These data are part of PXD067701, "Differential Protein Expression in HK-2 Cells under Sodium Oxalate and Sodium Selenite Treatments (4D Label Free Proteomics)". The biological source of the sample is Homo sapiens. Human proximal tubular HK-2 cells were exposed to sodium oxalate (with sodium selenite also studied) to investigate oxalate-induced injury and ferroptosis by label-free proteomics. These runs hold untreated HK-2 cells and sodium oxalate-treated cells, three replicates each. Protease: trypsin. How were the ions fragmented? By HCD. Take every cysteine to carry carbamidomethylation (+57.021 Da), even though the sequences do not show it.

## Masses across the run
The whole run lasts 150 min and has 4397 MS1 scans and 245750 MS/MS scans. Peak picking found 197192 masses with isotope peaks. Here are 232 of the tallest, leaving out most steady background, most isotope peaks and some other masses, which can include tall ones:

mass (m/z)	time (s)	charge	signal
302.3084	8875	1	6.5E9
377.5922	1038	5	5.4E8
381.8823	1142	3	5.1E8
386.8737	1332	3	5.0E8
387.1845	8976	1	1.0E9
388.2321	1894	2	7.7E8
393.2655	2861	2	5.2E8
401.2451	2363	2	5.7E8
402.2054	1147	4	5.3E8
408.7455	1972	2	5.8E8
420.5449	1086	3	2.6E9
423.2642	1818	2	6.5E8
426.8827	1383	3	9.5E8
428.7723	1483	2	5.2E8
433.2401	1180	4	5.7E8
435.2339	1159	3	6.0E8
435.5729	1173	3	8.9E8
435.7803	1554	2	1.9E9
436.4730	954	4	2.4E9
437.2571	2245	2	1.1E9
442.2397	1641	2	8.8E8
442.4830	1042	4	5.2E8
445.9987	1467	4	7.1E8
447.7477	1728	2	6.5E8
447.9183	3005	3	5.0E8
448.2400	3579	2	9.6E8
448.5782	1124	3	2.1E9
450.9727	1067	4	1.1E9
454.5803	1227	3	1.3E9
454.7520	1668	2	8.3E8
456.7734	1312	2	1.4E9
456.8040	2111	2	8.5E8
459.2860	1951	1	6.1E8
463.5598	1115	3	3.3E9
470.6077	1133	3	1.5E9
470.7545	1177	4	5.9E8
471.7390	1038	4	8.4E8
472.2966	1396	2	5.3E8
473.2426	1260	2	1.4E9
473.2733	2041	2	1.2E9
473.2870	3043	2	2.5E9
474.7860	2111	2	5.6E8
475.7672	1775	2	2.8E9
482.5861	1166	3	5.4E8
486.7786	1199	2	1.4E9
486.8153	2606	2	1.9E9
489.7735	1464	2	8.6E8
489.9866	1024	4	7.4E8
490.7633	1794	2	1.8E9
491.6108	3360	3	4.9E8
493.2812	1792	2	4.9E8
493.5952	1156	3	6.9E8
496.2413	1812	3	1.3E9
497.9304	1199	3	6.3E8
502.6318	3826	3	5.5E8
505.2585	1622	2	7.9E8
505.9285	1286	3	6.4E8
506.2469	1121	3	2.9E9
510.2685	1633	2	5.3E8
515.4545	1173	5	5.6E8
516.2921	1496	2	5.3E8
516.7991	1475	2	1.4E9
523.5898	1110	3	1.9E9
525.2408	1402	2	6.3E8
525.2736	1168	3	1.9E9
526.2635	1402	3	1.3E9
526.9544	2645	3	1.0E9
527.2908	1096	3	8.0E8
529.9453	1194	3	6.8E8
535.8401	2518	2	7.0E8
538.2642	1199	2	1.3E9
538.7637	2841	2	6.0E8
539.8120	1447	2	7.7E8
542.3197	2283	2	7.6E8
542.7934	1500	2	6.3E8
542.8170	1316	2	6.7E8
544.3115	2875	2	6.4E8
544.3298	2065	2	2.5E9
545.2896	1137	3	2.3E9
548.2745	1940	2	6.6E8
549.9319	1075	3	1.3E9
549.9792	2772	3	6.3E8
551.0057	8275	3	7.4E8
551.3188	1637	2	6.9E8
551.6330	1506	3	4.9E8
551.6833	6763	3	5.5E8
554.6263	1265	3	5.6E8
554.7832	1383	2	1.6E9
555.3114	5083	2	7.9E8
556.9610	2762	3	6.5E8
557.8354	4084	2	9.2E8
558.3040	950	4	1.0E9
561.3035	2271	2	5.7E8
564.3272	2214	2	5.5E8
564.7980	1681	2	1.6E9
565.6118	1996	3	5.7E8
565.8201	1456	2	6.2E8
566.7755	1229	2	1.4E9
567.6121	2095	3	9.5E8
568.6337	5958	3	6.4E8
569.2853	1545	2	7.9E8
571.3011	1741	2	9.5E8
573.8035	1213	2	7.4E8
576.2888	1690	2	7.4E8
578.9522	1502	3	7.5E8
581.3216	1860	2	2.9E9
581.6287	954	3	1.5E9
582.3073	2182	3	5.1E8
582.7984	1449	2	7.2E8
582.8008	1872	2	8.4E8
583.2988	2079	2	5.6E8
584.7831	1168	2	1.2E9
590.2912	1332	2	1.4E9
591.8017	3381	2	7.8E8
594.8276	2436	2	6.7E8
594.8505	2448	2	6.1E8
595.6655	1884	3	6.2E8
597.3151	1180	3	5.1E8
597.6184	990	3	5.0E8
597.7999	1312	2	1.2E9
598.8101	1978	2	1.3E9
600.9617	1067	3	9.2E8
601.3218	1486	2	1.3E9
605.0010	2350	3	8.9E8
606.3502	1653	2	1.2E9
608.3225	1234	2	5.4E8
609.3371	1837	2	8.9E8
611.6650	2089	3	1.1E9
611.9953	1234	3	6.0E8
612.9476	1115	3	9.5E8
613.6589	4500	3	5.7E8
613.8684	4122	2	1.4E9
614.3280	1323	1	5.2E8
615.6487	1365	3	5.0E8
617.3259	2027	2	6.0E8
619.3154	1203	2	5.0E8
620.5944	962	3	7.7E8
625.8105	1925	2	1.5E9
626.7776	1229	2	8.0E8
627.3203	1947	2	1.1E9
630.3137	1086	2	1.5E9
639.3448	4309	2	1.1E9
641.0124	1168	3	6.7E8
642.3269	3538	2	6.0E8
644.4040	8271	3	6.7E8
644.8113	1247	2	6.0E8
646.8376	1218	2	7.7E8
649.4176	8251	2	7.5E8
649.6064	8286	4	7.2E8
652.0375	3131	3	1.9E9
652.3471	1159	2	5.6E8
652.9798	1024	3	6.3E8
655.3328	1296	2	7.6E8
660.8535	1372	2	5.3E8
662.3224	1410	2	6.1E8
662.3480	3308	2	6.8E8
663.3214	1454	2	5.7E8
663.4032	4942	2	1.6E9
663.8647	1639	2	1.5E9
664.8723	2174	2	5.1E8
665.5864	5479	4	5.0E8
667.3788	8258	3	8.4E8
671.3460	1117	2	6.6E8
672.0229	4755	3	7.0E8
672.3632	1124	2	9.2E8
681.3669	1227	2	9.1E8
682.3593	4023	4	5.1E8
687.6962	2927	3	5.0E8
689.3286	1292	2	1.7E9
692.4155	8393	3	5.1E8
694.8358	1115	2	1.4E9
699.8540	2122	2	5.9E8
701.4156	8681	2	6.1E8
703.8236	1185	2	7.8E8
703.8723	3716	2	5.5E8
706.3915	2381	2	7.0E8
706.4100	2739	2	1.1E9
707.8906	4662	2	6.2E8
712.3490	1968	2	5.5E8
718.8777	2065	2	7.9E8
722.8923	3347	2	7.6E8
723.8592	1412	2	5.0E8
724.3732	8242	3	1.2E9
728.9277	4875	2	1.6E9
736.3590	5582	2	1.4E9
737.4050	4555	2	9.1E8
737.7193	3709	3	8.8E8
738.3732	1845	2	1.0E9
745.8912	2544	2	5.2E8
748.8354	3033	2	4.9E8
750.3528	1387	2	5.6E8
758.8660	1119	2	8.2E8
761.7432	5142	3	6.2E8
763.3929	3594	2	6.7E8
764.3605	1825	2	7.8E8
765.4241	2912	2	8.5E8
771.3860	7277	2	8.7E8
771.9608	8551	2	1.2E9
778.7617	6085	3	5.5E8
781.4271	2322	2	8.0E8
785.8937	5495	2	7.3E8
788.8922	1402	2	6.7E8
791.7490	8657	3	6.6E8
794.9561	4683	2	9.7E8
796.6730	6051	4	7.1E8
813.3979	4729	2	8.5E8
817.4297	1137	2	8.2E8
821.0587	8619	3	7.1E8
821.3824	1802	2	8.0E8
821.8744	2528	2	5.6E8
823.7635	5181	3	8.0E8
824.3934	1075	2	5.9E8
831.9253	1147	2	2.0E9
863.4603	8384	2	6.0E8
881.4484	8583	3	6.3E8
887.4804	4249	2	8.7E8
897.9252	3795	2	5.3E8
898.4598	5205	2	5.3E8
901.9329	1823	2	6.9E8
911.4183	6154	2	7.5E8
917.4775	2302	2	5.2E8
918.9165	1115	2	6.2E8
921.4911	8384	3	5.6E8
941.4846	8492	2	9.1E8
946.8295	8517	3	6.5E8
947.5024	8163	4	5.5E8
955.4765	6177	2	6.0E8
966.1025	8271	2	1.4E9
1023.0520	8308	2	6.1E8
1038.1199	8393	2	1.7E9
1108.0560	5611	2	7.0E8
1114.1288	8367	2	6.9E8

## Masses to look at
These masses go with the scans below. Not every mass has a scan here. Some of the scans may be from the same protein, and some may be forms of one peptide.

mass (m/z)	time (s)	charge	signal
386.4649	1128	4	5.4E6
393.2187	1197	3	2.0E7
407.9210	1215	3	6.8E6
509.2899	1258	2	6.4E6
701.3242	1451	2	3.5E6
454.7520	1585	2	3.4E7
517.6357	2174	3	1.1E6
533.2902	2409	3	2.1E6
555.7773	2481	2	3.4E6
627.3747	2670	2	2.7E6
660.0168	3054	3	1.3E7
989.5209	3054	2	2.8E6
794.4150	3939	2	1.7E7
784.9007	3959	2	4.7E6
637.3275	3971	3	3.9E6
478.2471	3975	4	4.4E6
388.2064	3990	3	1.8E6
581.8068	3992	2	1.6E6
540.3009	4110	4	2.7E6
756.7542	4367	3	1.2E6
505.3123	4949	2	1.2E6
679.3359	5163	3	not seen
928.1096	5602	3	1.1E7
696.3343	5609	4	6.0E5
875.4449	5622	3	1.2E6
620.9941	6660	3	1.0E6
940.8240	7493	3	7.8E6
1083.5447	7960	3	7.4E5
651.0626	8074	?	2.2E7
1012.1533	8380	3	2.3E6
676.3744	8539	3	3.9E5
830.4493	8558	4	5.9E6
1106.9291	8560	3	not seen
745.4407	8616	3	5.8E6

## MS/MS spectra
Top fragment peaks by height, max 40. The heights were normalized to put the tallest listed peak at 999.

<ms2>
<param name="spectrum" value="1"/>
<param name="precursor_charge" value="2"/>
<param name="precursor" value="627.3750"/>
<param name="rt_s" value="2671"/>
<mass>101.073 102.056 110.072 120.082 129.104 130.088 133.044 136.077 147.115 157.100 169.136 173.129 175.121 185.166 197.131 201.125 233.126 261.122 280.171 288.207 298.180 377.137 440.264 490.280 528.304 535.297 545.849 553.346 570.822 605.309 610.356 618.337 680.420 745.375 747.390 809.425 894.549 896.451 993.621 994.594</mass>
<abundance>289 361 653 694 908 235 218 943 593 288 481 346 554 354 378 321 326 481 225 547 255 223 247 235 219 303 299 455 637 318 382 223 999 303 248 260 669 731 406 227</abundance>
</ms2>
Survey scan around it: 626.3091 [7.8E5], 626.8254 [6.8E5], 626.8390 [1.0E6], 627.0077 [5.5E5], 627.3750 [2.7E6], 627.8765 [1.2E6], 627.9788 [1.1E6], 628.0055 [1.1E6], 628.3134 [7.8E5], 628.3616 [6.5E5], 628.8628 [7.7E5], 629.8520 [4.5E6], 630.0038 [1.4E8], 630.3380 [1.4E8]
Shortlist:
* YPVTIPLHVSK | 0.80
Source protein: Raftlin (RFTN1, Q14699), if the peptide is right
Explained peaks:
ion	m/z
H immonium	110.072
y1-H2O	129.104
y1-NH3	130.088
Y immonium	136.077
y1	147.115
a2	233.126
b2	261.122
int PVT-H2O	280.171
int PVT	298.180
y10^2+	545.849
y6	680.420
y8	894.549
y9	993.621

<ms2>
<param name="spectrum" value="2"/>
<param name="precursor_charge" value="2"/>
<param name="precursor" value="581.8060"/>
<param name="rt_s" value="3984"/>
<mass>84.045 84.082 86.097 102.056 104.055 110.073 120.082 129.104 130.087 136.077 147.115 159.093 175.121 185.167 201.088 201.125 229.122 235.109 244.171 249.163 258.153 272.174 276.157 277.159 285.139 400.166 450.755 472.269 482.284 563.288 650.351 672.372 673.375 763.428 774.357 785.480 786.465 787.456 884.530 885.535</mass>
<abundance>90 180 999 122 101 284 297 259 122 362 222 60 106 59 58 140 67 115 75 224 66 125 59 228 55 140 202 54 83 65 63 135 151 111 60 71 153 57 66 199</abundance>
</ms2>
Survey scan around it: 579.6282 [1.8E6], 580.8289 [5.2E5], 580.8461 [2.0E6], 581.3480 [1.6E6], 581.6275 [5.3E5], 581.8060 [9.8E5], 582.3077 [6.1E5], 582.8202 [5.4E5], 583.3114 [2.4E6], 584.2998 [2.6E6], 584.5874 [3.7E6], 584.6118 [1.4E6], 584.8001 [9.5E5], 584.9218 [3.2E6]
Shortlist:
* DFHINFLEK | 0.99
Source protein: Alanine aminotransferase 2 (GPT2, Q8TD30)
Explained peaks:
ion	m/z
E-H2O immonium	84.045
K-NH3 immonium	84.082
L/I immonium	86.097
E immonium	102.056
H immonium	110.073
F immonium	120.082
y1-H2O	129.104
y1-NH3	130.087
y1	147.115
a2	235.109
y2	276.157
b3	400.166
y7^2+	450.755
y5	650.351
y6	763.428
b6	774.357

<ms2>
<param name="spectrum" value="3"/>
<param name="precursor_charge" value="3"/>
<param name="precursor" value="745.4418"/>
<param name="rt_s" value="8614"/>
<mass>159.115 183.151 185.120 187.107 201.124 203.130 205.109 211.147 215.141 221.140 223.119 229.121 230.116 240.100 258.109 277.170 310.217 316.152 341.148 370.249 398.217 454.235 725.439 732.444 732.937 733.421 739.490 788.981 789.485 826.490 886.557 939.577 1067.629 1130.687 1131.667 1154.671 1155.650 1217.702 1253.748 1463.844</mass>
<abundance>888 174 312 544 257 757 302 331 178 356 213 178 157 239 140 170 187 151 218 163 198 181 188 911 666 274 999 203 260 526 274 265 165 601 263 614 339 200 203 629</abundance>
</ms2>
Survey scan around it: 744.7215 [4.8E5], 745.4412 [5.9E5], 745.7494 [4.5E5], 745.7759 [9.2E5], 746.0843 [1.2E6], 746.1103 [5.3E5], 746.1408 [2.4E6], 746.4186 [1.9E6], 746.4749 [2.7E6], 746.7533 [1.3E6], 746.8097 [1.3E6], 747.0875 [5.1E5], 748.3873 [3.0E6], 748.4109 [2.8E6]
Shortlist:
* SVEQTLLPLVSQITTLINHK | 0.99
Source protein: Alpha-catulin (CTNNAL1, Q9UBT7)
Explained peaks:
ion	m/z
a2	159.115
b2	187.107
int PLV	310.217
b3	316.152
y3	398.217
y6	725.439
y13^2+	732.444
y14^2+	788.981
y14^2+ 13C	789.485
y7	826.490
y8	939.577
y9	1067.629
y10	1154.671
y11	1253.748
y13	1463.844

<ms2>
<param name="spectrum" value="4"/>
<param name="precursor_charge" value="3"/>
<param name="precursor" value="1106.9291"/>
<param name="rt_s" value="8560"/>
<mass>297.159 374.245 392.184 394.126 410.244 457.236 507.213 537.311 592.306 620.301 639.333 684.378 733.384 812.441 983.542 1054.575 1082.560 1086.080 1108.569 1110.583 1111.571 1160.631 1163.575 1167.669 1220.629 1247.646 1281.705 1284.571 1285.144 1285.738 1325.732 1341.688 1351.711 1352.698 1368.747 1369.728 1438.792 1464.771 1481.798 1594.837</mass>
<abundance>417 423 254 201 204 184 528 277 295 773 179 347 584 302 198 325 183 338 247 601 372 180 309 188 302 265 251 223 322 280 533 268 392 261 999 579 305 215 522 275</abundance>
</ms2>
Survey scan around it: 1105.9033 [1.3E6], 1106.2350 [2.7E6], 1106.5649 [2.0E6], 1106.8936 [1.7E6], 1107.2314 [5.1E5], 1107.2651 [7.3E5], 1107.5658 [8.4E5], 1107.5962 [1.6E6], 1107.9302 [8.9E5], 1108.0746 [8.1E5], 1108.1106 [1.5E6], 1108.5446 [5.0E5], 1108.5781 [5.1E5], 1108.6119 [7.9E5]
Shortlist:
* DLPAQLLELYQQGFSLAALHPFVQPTHER | 0.60
Source protein: Raftlin (RFTN1, Q14699), if the peptide is right
Explained peaks:
ion	m/z
y5	639.333
y9	1110.583
y20^2+	1163.575
y10	1247.646

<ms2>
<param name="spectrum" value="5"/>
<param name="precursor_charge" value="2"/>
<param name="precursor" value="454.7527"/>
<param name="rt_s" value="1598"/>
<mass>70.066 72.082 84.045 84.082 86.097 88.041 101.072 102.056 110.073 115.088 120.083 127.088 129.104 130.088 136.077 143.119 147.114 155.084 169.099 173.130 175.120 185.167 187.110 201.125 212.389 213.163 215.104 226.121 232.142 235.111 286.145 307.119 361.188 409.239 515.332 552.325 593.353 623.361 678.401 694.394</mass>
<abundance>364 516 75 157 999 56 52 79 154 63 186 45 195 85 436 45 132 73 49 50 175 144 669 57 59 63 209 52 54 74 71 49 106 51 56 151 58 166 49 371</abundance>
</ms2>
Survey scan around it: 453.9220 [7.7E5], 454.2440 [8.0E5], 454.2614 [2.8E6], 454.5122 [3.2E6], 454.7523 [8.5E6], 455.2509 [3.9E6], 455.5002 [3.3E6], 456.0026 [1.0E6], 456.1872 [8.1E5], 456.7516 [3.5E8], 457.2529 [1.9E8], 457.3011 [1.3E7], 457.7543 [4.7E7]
Shortlist:
* DVAAYITR | 0.95
Source protein: Alanine aminotransferase 2 (GPT2, Q8TD30)
Explained peaks:
ion	m/z
V immonium	72.082
L/I immonium	86.097
a1	88.041
Y immonium	136.077
y1	175.120
a2	187.110
b2	215.104
int AY	235.111
b3	286.145
y4	552.325
y5	623.361
y6	694.394

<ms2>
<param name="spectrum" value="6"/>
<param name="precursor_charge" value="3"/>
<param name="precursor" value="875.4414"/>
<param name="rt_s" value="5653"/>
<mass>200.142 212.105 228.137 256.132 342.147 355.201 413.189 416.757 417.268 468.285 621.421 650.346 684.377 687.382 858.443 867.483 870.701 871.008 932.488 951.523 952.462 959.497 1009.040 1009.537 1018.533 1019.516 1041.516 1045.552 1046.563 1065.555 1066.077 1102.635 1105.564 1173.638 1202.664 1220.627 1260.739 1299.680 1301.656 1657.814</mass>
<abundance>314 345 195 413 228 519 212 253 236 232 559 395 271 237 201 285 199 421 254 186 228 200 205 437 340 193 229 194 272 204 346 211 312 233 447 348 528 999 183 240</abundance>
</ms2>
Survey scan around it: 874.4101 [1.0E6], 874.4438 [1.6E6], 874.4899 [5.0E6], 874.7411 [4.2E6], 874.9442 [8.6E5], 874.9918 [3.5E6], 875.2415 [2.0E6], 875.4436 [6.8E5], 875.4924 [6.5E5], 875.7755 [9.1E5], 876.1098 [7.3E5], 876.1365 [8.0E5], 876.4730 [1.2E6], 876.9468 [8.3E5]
Shortlist:
* QVMALCTYPNLLDSPSFPEDAKK | 0.60
Source protein: Alanine aminotransferase 2 (GPT2, Q8TD30), if the peptide is right
Explained peaks:
ion	m/z
a2	200.142
b2	228.137
b4-NH3	413.189
y6	687.382
y9	1018.533
y18^2+	1041.516
y10	1105.564

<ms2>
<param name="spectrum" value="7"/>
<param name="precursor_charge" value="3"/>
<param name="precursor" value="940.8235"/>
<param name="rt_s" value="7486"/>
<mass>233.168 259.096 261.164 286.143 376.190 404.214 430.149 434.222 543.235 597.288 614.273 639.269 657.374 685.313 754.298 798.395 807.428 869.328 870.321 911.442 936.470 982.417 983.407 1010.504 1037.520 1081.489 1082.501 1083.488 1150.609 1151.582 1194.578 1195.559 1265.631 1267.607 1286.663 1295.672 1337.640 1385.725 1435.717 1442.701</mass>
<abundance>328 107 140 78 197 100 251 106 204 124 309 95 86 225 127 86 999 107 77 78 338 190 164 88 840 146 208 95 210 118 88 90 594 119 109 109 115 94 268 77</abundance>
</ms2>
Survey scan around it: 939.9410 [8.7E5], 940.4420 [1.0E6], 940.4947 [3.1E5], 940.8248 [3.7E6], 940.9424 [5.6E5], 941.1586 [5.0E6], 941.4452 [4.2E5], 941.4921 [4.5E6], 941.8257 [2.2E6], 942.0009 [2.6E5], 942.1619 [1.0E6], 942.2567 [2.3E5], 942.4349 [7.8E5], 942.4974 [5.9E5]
Shortlist:
* FIDPLAKEEENVGIDITEPLYMQR | 0.99
Source protein: DNA replication licensing factor MCM4 (MCM4, P33991)
Explained peaks:
ion	m/z
a2	233.168
int EE	259.096
b2	261.164
int GID	286.143
b3	376.190
y6^2+	404.214
y3	434.222
y4	597.288
b6	657.374
y6	807.428
y7	936.470
y8	1037.520
y9	1150.609
y10	1265.631

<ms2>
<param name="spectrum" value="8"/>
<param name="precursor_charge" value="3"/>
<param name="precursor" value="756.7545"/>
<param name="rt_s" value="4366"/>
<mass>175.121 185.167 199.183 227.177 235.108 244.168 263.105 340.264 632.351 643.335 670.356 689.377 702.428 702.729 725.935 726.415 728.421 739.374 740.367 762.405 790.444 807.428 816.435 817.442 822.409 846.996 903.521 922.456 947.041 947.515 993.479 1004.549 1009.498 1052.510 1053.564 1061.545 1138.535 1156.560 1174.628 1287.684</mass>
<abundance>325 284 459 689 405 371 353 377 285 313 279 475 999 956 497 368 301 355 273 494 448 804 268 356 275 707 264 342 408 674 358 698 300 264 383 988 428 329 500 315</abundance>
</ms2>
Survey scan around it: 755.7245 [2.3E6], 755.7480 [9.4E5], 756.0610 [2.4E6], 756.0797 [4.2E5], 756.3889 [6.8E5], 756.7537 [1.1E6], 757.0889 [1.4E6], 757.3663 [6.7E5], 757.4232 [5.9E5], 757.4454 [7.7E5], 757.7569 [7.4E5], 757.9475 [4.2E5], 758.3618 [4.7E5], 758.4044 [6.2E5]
Shortlist:
* YPDSILEHQIQVRPFNALK | 0.90
Source protein: DNA replication licensing factor MCM4 (MCM4, P33991)
Explained peaks:
ion	m/z
y13^2+	790.444
y14^2+	846.996
y15^2+	903.521
y16^2+	947.041
y17^2+	1004.549
b18^2+	1061.545

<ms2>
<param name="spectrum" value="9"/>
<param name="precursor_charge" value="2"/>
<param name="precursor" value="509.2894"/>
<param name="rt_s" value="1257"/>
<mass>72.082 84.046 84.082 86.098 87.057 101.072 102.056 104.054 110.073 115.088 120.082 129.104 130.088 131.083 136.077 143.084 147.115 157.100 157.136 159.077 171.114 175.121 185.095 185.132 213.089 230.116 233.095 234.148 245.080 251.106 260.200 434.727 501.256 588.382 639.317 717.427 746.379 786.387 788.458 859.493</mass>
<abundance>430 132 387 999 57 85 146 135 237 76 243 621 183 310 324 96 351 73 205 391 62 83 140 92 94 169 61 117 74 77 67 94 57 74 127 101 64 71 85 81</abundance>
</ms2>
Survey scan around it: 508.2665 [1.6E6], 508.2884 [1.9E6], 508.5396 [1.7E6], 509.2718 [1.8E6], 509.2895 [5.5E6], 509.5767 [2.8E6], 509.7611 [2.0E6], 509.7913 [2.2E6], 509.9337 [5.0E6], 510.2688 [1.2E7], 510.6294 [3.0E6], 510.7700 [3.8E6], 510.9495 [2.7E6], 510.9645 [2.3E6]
Shortlist:
* SAAAEASAVLK | 0.99
Source protein: Alanine aminotransferase 2 (GPT2, Q8TD30)
Explained peaks:
ion	m/z
V immonium	72.082
E-H2O immonium	84.046
K-NH3 immonium	84.082
L/I immonium	86.098
E immonium	102.056
int AA-CO	115.088
y1-H2O	129.104
y1-NH3	130.088
a2	131.083
int AA	143.084
y1	147.115
b2	159.077
int AV	171.114
b3	230.116
y2	260.200
y6	588.382
y7	717.427
y8	788.458
y9	859.493

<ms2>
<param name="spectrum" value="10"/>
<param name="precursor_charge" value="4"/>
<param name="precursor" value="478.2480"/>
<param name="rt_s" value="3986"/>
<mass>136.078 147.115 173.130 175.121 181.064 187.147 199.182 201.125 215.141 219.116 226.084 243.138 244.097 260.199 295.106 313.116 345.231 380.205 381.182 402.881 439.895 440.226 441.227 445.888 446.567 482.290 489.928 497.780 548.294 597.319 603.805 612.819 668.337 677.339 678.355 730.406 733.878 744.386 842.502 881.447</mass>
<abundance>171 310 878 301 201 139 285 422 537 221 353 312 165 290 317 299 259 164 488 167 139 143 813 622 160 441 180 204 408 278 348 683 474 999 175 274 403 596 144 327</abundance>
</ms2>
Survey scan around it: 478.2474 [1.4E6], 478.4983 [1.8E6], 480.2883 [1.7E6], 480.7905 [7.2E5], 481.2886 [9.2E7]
Shortlist:
* ENSLLEETLHFDHAVR | 0.99
Source protein: U3 small nucleolar ribonucleoprotein protein MPP10 (MPHOSPH10, O00566)
Explained peaks:
ion	m/z
int SL-CO	173.130
y1	175.121
int TL-CO	187.147
int SL	201.125
int TL	215.141
b2-H2O	226.084
int LE	243.138
b2	244.097
b3-H2O	313.116
y3	345.231
y7^2+	441.227
y4	482.290
y9^2+	548.294
y5	597.319
y10-H2O^2+	603.805
y10^2+	612.819
b6-H2O	668.337
y11^2+	677.339
y12^2+	733.878
y6	744.386
y7	881.447

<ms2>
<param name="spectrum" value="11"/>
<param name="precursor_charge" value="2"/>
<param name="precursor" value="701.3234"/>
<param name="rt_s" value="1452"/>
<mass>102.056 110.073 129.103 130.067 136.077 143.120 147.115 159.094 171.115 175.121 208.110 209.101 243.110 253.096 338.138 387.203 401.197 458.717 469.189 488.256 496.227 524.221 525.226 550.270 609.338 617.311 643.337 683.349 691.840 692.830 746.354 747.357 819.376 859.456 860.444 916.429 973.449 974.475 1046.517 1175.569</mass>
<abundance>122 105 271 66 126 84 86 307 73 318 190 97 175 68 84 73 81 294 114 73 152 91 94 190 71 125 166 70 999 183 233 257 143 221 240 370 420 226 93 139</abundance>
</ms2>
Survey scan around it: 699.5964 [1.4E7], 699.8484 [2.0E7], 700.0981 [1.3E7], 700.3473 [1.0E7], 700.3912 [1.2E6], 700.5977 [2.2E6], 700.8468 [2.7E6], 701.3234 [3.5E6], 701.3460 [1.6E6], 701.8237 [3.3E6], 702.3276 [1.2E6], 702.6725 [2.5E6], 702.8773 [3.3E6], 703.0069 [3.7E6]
Shortlist:
* AGNWGPPGDYPDR | 0.99
Source protein: Protein PRRC2A (PRRC2A, P48634)
Explained peaks:
ion	m/z
Y immonium	136.077
W immonium	159.094
y1	175.121
b3	243.110
y3	387.203
y8^2+	458.717
b5-NH3	469.189
y4	550.270
y7	819.376
y8	916.429
y9	973.449

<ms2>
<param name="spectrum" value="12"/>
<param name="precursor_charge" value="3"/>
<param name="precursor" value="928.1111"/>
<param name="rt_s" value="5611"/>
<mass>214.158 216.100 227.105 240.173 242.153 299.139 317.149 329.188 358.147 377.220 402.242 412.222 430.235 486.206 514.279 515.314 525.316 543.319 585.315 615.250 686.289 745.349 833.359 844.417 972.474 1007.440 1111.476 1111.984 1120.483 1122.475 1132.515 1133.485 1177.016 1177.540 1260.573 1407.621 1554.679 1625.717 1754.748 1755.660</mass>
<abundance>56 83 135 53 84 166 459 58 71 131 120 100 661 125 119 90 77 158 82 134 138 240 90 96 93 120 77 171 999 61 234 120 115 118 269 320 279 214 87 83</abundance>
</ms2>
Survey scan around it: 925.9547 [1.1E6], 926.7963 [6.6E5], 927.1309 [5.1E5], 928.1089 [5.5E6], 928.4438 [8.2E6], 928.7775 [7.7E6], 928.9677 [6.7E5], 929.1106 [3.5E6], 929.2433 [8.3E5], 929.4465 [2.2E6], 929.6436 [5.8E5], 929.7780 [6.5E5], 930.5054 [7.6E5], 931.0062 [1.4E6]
Shortlist:
* TSQLIPEMQEAFFQCQVCAHTTR | 0.99
Source protein: DNA replication licensing factor MCM4 (MCM4, P33991)
Explained peaks:
ion	m/z
int QL-CO	214.158
int SQ	216.100
int PE	227.105
int QL	242.153
b3-H2O	299.139
b3	317.149
int PEM	358.147
y3	377.220
a4	402.242
b4-H2O	412.222
b4	430.235
int PEMQ	486.206
y4	514.279
b5-H2O	525.316
b5	543.319
y5	585.315
int PEMQE	615.250
int PEMQEA	686.289
y6	745.349
y7	844.417
y8	972.474
y16^2+	1007.440
y18-H2O^2+	1111.476
y18-NH3^2+	1111.984
y18^2+	1120.483
y9	1132.515
y19^2+	1177.016
y10	1260.573
y11	1407.621
y12	1554.679
y13	1625.717
y14	1754.748

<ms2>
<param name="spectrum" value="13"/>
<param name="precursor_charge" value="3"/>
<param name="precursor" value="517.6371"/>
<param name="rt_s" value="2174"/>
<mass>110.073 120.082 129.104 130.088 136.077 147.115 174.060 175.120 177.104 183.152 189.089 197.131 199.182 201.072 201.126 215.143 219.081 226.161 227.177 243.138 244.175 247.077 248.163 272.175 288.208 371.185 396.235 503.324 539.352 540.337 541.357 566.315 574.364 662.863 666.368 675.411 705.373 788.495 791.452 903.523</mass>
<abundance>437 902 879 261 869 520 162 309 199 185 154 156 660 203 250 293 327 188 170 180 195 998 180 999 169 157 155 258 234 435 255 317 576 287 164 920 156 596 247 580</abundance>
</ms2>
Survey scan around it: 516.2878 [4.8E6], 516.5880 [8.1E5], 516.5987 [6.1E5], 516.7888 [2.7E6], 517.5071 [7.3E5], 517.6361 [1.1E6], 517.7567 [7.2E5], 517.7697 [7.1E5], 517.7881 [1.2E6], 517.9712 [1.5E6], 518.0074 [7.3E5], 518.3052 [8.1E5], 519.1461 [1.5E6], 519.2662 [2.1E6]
Shortlist:
* LIPLCHQLQTVTK | 0.40
Source protein: Alpha-catulin (CTNNAL1, Q9UBT7), if the peptide is right
Explained peaks:
ion	m/z
H immonium	110.073
y1-H2O	129.104
y1-NH3	130.088
y1	147.115
a2	199.182
b2	227.177
y2	248.163
y11^2+	662.863

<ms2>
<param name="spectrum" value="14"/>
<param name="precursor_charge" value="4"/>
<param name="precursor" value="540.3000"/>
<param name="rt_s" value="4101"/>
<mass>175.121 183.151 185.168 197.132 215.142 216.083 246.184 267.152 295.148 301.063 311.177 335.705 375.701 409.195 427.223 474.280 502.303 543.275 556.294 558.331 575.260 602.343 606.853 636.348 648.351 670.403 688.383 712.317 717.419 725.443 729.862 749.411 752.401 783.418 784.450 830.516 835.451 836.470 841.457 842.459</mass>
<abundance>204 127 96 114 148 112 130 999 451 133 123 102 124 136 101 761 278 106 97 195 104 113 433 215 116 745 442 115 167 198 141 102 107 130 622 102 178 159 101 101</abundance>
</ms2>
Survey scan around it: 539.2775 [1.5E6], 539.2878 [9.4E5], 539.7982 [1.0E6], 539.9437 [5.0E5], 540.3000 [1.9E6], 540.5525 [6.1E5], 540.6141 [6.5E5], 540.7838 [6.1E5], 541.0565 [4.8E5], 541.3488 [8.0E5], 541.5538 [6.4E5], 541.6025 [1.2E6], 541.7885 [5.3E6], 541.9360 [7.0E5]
Shortlist:
* GRPPLDFYPPGVHPSGLVPR | 0.80
Source protein: Protein PRRC2A (PRRC2A, P48634), if the peptide is right
Explained peaks:
ion	m/z
y1	175.121
b3	311.177
y11^2+	558.331
y12^2+	606.853
b6	636.348
y13^2+	688.383
y7	725.443
b7	783.418

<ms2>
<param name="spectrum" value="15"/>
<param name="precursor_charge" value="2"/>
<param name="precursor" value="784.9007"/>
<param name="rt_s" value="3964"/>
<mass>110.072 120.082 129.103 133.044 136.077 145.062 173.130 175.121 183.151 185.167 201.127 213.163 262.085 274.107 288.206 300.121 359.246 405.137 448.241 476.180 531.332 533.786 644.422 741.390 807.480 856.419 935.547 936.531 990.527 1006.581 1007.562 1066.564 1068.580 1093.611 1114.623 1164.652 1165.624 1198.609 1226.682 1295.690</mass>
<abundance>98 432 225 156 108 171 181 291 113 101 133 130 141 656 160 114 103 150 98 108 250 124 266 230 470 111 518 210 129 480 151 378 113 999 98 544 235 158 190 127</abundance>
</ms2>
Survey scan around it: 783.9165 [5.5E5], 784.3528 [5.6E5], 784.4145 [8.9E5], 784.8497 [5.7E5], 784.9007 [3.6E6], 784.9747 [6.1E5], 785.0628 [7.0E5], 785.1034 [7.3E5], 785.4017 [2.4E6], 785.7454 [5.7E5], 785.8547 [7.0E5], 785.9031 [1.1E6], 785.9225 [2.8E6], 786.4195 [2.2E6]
Shortlist:
* SGEMASAQYITAALR | 0.99
Source protein: Ubiquitin carboxyl-terminal hydrolase 14 (USP14, P54578)
Explained peaks:
ion	m/z
Y immonium	136.077
b2	145.062
y1	175.121
b3	274.107
y2	288.206
y3	359.246
b5	476.180
y5	531.332
y6	644.422
y14^2+	741.390
y7	807.480
y8	935.547
y9	1006.581
y10	1093.611
y11	1164.652
y12	1295.690

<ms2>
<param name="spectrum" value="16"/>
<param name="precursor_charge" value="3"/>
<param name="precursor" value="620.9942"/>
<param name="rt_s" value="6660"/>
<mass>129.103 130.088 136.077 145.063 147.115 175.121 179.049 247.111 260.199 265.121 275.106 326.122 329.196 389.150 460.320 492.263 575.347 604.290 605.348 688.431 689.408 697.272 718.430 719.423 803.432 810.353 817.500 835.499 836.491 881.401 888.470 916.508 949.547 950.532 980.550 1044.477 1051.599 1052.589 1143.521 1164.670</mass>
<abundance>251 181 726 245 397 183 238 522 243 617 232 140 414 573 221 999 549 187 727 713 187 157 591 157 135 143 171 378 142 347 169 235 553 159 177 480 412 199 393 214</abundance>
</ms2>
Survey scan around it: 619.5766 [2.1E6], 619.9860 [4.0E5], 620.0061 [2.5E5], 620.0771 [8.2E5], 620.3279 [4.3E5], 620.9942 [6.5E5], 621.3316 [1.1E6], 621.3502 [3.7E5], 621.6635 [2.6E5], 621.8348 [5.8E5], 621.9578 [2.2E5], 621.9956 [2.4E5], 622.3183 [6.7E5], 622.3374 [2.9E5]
Shortlist:
* SGGGDWHIAYVLLYGPR | 0.99
Source protein: Ubiquitin carboxyl-terminal hydrolase 14 (USP14, P54578)
Explained peaks:
ion	m/z
Y immonium	136.077
b2	145.063
y1	175.121
y3	329.196
y4	492.263
y5	605.348
b7	697.272
y6	718.430
b8	810.353
y7	817.500
b9	881.401
y8	980.550
b10	1044.477
y9	1051.599
b11	1143.521
y10	1164.670

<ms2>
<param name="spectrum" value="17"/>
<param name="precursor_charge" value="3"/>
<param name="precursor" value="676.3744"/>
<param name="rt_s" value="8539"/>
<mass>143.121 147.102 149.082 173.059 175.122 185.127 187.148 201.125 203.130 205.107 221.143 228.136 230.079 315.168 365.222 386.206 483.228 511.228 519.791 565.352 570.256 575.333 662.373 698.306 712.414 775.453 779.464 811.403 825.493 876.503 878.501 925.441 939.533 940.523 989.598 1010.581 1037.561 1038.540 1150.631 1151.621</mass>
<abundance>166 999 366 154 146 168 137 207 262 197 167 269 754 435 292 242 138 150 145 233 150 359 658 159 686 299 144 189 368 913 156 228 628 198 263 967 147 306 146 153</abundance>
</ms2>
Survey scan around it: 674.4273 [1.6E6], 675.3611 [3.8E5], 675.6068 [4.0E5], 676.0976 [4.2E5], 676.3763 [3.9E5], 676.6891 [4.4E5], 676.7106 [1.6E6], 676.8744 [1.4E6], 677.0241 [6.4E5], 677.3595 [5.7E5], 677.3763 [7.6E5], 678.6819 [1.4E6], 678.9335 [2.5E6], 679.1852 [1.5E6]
Shortlist:
* LNPEDIDQLITISGMVIR | 0.90
Source protein: DNA replication licensing factor MCM4 (MCM4, P33991)
Explained peaks:
ion	m/z
y1	175.122
b2	228.136
y5	575.333
y6	662.373
int PEDIDQ	698.306
y7	775.453
y8	876.503
b8	925.441
y9	989.598
b10	1151.621

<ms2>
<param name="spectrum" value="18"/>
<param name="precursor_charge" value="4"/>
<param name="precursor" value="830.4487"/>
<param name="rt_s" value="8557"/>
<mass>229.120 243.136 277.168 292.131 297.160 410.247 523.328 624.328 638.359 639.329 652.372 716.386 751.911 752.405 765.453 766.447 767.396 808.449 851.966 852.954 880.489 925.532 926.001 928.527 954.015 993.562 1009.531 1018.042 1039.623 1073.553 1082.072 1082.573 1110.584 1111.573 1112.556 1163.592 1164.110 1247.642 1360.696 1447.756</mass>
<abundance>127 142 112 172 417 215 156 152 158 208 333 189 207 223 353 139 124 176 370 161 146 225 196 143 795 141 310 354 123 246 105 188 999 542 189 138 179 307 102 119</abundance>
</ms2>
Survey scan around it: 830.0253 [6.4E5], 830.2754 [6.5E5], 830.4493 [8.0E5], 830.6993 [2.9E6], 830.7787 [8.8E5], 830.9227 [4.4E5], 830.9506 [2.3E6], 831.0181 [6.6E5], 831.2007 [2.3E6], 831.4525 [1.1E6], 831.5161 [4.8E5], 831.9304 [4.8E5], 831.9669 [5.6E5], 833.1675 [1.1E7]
Shortlist:
* DLPAQLLELYQQGFSLAALHPFVQPTHER | 0.99
Source protein: Raftlin (RFTN1, Q14699)
Explained peaks:
ion	m/z
b2	229.120
int LE	243.136
int YQ	292.131
int PAQ	297.160
int LPAQ	410.247
int PAQLL	523.328
y10^2+	624.328
b6	638.359
y5	639.329
int PAQLLE	652.372
y12^2+	716.386
y13^2+	751.911
y6	767.396
y14^2+	808.449
y15^2+	851.966
b8	880.489
y17^2+	954.015
y18-NH3^2+	1009.531
y18^2+	1018.042
y19-NH3^2+	1073.553
y19^2+	1082.072
y19^2+ 13C	1082.573
y9	1110.584
y10	1247.642

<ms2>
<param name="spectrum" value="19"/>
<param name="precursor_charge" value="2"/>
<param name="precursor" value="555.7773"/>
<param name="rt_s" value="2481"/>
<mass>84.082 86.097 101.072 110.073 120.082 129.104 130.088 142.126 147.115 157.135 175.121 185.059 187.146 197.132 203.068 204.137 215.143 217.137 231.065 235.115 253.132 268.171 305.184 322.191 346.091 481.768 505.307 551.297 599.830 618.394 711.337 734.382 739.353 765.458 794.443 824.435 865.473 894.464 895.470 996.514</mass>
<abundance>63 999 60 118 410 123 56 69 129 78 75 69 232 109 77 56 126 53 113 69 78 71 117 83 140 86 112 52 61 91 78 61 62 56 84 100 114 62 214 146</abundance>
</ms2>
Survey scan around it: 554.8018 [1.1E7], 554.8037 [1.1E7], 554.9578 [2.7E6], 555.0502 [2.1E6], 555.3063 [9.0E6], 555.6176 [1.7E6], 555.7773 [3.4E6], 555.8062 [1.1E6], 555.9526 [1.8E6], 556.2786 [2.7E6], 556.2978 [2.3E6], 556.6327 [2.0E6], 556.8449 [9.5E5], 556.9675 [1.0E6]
Shortlist:
* DDDFLTVTGK | 0.99
Source protein: DNA replication licensing factor MCM4 (MCM4, P33991)
Explained peaks:
ion	m/z
K-NH3 immonium	84.082
L/I immonium	86.097
F immonium	120.082
y1-H2O	129.104
y1-NH3	130.088
y1	147.115
int LT-CO	187.146
int LT-H2O	197.132
a2	203.068
y2	204.137
int LT	215.143
b2	231.065
y3	305.184
b3	346.091
y5	505.307
y6	618.394
y7	765.458

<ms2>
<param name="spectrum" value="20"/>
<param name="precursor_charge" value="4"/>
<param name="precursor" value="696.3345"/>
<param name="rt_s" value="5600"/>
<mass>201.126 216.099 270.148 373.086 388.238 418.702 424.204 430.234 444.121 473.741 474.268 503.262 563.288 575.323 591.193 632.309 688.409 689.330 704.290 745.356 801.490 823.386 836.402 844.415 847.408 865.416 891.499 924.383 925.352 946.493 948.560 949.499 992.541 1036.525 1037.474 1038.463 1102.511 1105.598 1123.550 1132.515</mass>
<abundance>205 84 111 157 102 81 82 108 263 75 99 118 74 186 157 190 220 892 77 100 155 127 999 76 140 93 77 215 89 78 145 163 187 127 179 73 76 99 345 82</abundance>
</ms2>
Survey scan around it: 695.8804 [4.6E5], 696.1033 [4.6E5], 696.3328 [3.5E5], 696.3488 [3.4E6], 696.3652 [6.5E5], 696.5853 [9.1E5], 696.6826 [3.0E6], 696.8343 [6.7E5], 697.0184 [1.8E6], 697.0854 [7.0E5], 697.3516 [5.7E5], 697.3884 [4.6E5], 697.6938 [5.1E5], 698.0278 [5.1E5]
Same neutral mass as scan 12, in a different charge state and at about the same time. Recurring here: that scan's b4, y6, y7 and y9.
Shortlist:
* TSQLIPEMQEAFFQCQVCAHTTR | 0.60
Source protein: DNA replication licensing factor MCM4 (MCM4, P33991), if the peptide is right
Explained peaks:
ion	m/z
b4	430.234
y6	745.356
y7	844.415
y21^3+	865.416
y9	1132.515
Probably mixed in: TVNTFSQSVSSLFGEDNVR, charge 3, m/z 696.35; its peaks: b2 201.126, y3 388.238, y4 503.262, b5 563.288, y5 632.309, y6 689.330, y7 836.402, y9 1036.525, y10 1123.550

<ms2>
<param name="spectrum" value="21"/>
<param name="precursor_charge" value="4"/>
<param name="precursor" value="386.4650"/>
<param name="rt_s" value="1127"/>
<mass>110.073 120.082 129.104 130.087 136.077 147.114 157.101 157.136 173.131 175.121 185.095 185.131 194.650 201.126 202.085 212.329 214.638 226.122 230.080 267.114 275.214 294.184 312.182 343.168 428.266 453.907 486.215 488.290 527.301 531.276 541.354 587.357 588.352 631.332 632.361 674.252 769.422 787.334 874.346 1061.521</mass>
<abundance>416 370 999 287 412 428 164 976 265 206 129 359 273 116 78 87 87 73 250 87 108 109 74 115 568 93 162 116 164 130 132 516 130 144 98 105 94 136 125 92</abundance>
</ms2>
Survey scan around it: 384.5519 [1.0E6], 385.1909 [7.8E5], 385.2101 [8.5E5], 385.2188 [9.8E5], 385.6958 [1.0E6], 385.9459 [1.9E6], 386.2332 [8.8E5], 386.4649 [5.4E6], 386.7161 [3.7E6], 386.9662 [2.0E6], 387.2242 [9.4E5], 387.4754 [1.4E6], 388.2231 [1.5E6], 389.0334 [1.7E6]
Shortlist:
* LAPSIYEHEDIKK | 0.99
Source protein: DNA replication licensing factor MCM4 (MCM4, P33991)
Explained peaks:
ion	m/z
H immonium	110.073
y1-H2O	129.104
y1-NH3	130.087
Y immonium	136.077
y1	147.114
a2	157.136
int SI-CO	173.131
int PS	185.095
b2	185.131
y3^2+	194.650
int SI	201.126
y2	275.214
y8^2+	531.276
y10^2+	631.332
y5	632.361
y6	769.422
y8	1061.521

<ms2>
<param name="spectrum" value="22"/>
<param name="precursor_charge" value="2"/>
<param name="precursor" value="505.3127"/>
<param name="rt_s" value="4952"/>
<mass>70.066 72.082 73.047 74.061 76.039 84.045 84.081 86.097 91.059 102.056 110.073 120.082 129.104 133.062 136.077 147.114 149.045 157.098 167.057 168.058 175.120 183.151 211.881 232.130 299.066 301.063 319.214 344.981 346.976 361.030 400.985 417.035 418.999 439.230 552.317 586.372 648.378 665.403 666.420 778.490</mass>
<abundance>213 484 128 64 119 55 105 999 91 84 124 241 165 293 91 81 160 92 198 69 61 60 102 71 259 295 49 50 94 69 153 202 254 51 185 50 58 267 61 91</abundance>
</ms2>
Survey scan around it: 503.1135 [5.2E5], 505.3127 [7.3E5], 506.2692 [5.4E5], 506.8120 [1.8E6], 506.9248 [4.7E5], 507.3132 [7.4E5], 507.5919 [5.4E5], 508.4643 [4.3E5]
Shortlist:
* IPINNIIVGG | 0.99
Source protein: Protein transport protein Sec61 subunit gamma (SEC61G, P60059)
Explained peaks:
ion	m/z
P immonium	70.066
V immonium	72.082
y1	76.039
L/I immonium	86.097
int VG-CO	129.104
y2	133.062
int VG	157.098
a2	183.151
y3	232.130
int PINN	439.230
b5	552.317
b6-NH3	648.378
b6	665.403
b7	778.490

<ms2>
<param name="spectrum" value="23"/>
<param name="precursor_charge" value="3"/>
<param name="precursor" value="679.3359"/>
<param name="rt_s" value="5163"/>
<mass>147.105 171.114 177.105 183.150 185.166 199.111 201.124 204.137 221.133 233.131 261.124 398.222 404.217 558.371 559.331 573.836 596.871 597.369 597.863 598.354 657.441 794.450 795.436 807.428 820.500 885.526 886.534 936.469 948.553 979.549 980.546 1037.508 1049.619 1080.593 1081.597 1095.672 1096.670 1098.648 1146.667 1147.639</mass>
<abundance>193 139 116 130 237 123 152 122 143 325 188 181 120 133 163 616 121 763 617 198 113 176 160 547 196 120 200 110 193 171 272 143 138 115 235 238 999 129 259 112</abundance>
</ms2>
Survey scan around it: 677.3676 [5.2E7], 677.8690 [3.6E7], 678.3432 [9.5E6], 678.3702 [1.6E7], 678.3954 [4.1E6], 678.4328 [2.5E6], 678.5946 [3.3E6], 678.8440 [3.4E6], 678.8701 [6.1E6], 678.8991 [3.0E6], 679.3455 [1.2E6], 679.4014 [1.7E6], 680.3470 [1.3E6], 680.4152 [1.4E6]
Compared with scan 7, this peptide measures about 784.46 Da lighter. The peaks in common include that scan's y6, y6^2+, y7 and y8.
Shortlist:
* EEENVGIDITEPLYMQR | 0.60
Source protein: DNA replication licensing factor MCM4 (MCM4, P33991), if the peptide is right
Explained peaks:
ion	m/z
y6^2+	404.217
y6	807.428
y7	936.469
y8	1037.508

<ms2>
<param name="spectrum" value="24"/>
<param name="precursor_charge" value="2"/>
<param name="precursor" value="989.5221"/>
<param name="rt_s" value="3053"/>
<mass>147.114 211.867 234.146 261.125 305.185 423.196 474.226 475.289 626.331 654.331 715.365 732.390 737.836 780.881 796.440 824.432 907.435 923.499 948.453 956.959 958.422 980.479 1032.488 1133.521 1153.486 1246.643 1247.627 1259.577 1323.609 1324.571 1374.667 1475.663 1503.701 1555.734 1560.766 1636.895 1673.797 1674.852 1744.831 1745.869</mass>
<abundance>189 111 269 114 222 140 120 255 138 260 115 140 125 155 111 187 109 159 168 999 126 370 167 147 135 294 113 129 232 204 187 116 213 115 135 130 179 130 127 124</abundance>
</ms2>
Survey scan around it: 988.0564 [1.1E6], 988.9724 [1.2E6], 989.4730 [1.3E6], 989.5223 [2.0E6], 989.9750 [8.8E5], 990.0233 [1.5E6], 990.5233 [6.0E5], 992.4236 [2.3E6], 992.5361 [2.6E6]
Shortlist:
* ATGRPECFLTIQEGLASK | 0.99
Source protein: U3 small nucleolar ribonucleoprotein protein MPP10 (MPHOSPH10, O00566)
Explained peaks:
ion	m/z
y1	147.114
y2	234.146
y3	305.185
y5	475.289
y7-NH3	715.365
y7	732.390
b14^2+	780.881
b17-H2O^2+	907.435
b9	1032.488
b10	1133.521
b11	1246.643
b12	1374.667
b13	1503.701
b14	1560.766

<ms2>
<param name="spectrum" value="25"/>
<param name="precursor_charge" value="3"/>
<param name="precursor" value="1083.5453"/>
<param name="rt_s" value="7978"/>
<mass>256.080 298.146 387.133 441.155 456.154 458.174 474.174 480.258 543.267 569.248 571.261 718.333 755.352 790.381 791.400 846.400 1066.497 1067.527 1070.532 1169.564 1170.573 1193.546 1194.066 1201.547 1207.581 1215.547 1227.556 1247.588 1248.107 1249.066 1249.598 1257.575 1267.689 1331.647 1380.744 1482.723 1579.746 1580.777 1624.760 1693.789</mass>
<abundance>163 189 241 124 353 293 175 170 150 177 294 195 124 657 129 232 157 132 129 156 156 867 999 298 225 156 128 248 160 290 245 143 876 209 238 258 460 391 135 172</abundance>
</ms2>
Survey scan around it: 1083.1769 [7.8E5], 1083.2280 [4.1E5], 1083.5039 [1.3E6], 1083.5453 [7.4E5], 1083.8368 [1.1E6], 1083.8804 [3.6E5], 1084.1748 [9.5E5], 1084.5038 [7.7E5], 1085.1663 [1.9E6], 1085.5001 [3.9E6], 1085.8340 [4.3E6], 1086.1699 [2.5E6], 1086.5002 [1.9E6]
Shortlist:
* LCPPVSGQAAM(ox)DIVVNPPVAGEESFEQFSR with an M+1 precursor | 0.55
Source protein: Alanine aminotransferase 2 (GPT2, Q8TD30), if the peptide is right
Explained peaks:
ion	m/z
y14^2+	790.381
y21^2+	1169.564
y10	1215.547
y13	1482.723
y14	1579.746
y15	1693.789

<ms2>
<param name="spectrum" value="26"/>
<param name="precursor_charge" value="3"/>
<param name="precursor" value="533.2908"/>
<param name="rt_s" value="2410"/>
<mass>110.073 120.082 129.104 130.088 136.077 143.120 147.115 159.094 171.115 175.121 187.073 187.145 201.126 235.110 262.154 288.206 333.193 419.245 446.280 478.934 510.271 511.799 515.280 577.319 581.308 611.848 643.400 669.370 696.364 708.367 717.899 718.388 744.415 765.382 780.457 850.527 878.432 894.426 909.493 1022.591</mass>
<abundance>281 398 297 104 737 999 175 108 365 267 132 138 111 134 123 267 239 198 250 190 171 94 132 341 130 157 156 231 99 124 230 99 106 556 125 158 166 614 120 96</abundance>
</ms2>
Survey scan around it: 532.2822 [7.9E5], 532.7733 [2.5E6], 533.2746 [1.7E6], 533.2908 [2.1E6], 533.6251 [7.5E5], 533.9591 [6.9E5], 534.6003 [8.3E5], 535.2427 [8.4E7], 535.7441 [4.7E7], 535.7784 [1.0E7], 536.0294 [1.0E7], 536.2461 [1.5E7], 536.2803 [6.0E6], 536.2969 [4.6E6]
Compared with scan 8, the neutral mass is about 670.39 Da lighter. Moved by the same mass, divided by the ion's charge: that scan's y14^2+ to 511.799 (y8^2+ here), y16^2+ to 611.848 (y10^2+ here), y17^2+ to 669.370 (y11^2+ here).
Shortlist:
* YPDSILEHQIQVR | 0.99
Source protein: DNA replication licensing factor MCM4 (MCM4, P33991)
Explained peaks:
ion	m/z
H immonium	110.073
Y immonium	136.077
y1	175.121
y12^3+	478.934
y8^2+	511.799
y10^2+	611.848
y5	643.400
y11^2+	669.370
y12^2+	717.899
y6	780.457
y7	909.493
y8	1022.591

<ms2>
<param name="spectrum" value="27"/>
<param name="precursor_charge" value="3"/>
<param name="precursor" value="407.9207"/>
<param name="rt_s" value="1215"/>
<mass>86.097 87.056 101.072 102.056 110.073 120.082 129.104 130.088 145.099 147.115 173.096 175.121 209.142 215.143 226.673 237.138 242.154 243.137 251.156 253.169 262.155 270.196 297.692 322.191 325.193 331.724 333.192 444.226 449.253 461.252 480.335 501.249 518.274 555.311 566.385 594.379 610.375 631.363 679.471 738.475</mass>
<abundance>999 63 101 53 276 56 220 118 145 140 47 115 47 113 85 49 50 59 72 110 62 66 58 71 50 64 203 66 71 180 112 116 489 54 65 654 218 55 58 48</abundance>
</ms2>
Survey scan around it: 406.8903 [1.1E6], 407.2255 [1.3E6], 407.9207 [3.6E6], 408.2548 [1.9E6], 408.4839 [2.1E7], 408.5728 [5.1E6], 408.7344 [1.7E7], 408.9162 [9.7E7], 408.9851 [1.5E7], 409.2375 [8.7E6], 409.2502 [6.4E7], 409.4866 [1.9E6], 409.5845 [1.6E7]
Shortlist:
* LEIQKPAVAPR | 0.40
Source protein: Protein PRRC2A (PRRC2A, P48634), if the peptide is right
Explained peaks:
ion	m/z
L/I immonium	86.097
Q immonium	101.072
E immonium	102.056
y1	175.121
a2	215.143
b2	243.137
y6	610.375
y7	738.475

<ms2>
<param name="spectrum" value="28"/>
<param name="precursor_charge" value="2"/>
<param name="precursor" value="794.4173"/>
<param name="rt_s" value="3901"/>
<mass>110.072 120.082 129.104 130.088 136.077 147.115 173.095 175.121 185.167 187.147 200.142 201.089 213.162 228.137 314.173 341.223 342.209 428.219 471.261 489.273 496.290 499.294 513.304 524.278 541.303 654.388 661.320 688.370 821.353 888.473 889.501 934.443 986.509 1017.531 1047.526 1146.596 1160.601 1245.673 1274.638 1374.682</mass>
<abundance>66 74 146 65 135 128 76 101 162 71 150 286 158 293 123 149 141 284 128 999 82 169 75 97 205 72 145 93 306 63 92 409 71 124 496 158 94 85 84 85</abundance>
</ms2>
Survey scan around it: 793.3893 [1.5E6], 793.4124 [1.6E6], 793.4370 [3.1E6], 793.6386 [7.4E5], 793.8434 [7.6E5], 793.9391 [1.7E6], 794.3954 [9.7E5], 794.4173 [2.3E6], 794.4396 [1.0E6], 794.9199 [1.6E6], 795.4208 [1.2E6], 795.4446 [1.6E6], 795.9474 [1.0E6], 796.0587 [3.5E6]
Shortlist:
* AEINILLCGDPGTSK | 0.99
Source protein: DNA replication licensing factor MCM4 (MCM4, P33991)
Explained peaks:
ion	m/z
y1-H2O	129.104
y1-NH3	130.088
y1	147.115
a2	173.095
int IN-CO	200.142
b2	201.089
int IN	228.137
b3	314.173
int INI	341.223
b4	428.219
y5-H2O	471.261
y5	489.273
a5	513.304
b5-NH3	524.278
b5	541.303
b6	654.388
y7	661.320
y8	821.353
y9	934.443
y10	1047.526
y11	1160.601
y12	1274.638

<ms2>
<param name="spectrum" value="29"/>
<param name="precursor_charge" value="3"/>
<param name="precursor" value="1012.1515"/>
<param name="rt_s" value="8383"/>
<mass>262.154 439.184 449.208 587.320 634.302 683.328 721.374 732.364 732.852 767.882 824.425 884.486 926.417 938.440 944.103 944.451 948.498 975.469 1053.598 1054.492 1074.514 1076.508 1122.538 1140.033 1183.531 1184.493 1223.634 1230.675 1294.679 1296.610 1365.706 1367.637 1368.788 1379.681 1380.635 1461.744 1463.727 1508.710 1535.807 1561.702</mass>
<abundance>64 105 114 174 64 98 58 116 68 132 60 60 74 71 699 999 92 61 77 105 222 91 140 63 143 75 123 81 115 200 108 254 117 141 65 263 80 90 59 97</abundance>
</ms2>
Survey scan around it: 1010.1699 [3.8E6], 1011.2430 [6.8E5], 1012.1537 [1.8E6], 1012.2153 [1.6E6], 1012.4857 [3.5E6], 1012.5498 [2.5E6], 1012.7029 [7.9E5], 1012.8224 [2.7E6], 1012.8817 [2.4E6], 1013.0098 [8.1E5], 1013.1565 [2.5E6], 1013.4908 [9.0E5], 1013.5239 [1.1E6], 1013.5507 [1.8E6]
Shortlist:
* GFPPEDLMPLAAAYGHALEQYEGESWR | 0.90
Source protein: Endoplasmic reticulum protein SC65 (P3H4, Q92791)
Explained peaks:
ion	m/z
y5	634.302
y7	926.417
y19^2+	1074.514
y20^2+	1140.033
y9	1183.531
y10	1296.610
y11	1367.637
y13	1561.702

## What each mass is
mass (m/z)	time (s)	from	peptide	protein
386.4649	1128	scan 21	LAPSIYEHEDIKK	MCM4
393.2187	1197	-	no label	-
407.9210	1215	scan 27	LEIQKPAVAPR (only a guess)	PRRC2A, if the peptide is right
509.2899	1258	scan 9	SAAAEASAVLK	GPT2
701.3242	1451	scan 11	AGNWGPPGDYPDR	PRRC2A
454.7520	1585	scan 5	DVAAYITR	GPT2
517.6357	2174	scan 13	LIPLCHQLQTVTK (only a guess)	CTNNAL1, if the peptide is right
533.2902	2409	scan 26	YPDSILEHQIQVR	MCM4
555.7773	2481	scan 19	DDDFLTVTGK	MCM4
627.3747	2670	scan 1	YPVTIPLHVSK (uncertain)	RFTN1, if the peptide is right
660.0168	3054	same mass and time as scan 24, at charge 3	ATGRPECFLTIQEGLASK	MPHOSPH10
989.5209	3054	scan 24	ATGRPECFLTIQEGLASK	MPHOSPH10
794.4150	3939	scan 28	AEINILLCGDPGTSK	MCM4
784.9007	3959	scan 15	SGEMASAQYITAALR	USP14
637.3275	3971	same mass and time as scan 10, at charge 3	ENSLLEETLHFDHAVR	MPHOSPH10
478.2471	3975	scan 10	ENSLLEETLHFDHAVR	MPHOSPH10
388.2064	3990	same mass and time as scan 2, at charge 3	DFHINFLEK	GPT2
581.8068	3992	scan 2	DFHINFLEK	GPT2
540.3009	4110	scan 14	GRPPLDFYPPGVHPSGLVPR (uncertain)	PRRC2A, if the peptide is right
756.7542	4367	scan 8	YPDSILEHQIQVRPFNALK	MCM4
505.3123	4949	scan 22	IPINNIIVGG	SEC61G
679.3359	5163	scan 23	EEENVGIDITEPLYMQR (uncertain)	MCM4, if the peptide is right
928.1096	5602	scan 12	TSQLIPEMQEAFFQCQVCAHTTR	MCM4
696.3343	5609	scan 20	TSQLIPEMQEAFFQCQVCAHTTR (uncertain)	MCM4, if the peptide is right
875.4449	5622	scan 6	QVMALCTYPNLLDSPSFPEDAKK (uncertain)	GPT2, if the peptide is right
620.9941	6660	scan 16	SGGGDWHIAYVLLYGPR	USP14
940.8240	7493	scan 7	FIDPLAKEEENVGIDITEPLYMQR	MCM4
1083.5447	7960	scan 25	LCPPVSGQAAM(ox)DIVVNPPVAGEESFEQFSR with an M+1 precursor (uncertain)	GPT2, if the peptide is right
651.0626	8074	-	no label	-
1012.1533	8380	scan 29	GFPPEDLMPLAAAYGHALEQYEGESWR	P3H4
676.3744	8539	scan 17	LNPEDIDQLITISGMVIR	MCM4
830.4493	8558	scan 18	DLPAQLLELYQQGFSLAALHPFVQPTHER	RFTN1
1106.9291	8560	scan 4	DLPAQLLELYQQGFSLAALHPFVQPTHER (uncertain)	RFTN1, if the peptide is right
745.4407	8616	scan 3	SVEQTLLPLVSQITTLINHK	CTNNAL1

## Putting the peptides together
- Scans 2, 5 and 9: 3 peptides of Alanine aminotransferase 2 (GPT2, Q8TD30). These scans cover residues 26-36, 162-169 and 513-521 of its 523 residues. Scans 6 and 25 may belong here too.
- Scans 7, 8, 12, 17, 19, 21, 26 and 28: 8 peptides of DNA replication licensing factor MCM4 (MCM4, P33991). These scans cover residues 173-196, 249-267, 274-314, 466-478, 502-516 and 849-858 of its 863 residues. Scans 20 and 23 may belong here too.
- Scans 10 and 24: 2 peptides of U3 small nucleolar ribonucleoprotein protein MPP10 (MPHOSPH10, O00566). These scans cover residues 21-38 and 397-412 of its 681 residues.
- Scans 15 and 16: 2 peptides of Ubiquitin carboxyl-terminal hydrolase 14 (USP14, P54578). These scans cover residues 143-157 and 467-483 of its 494 residues.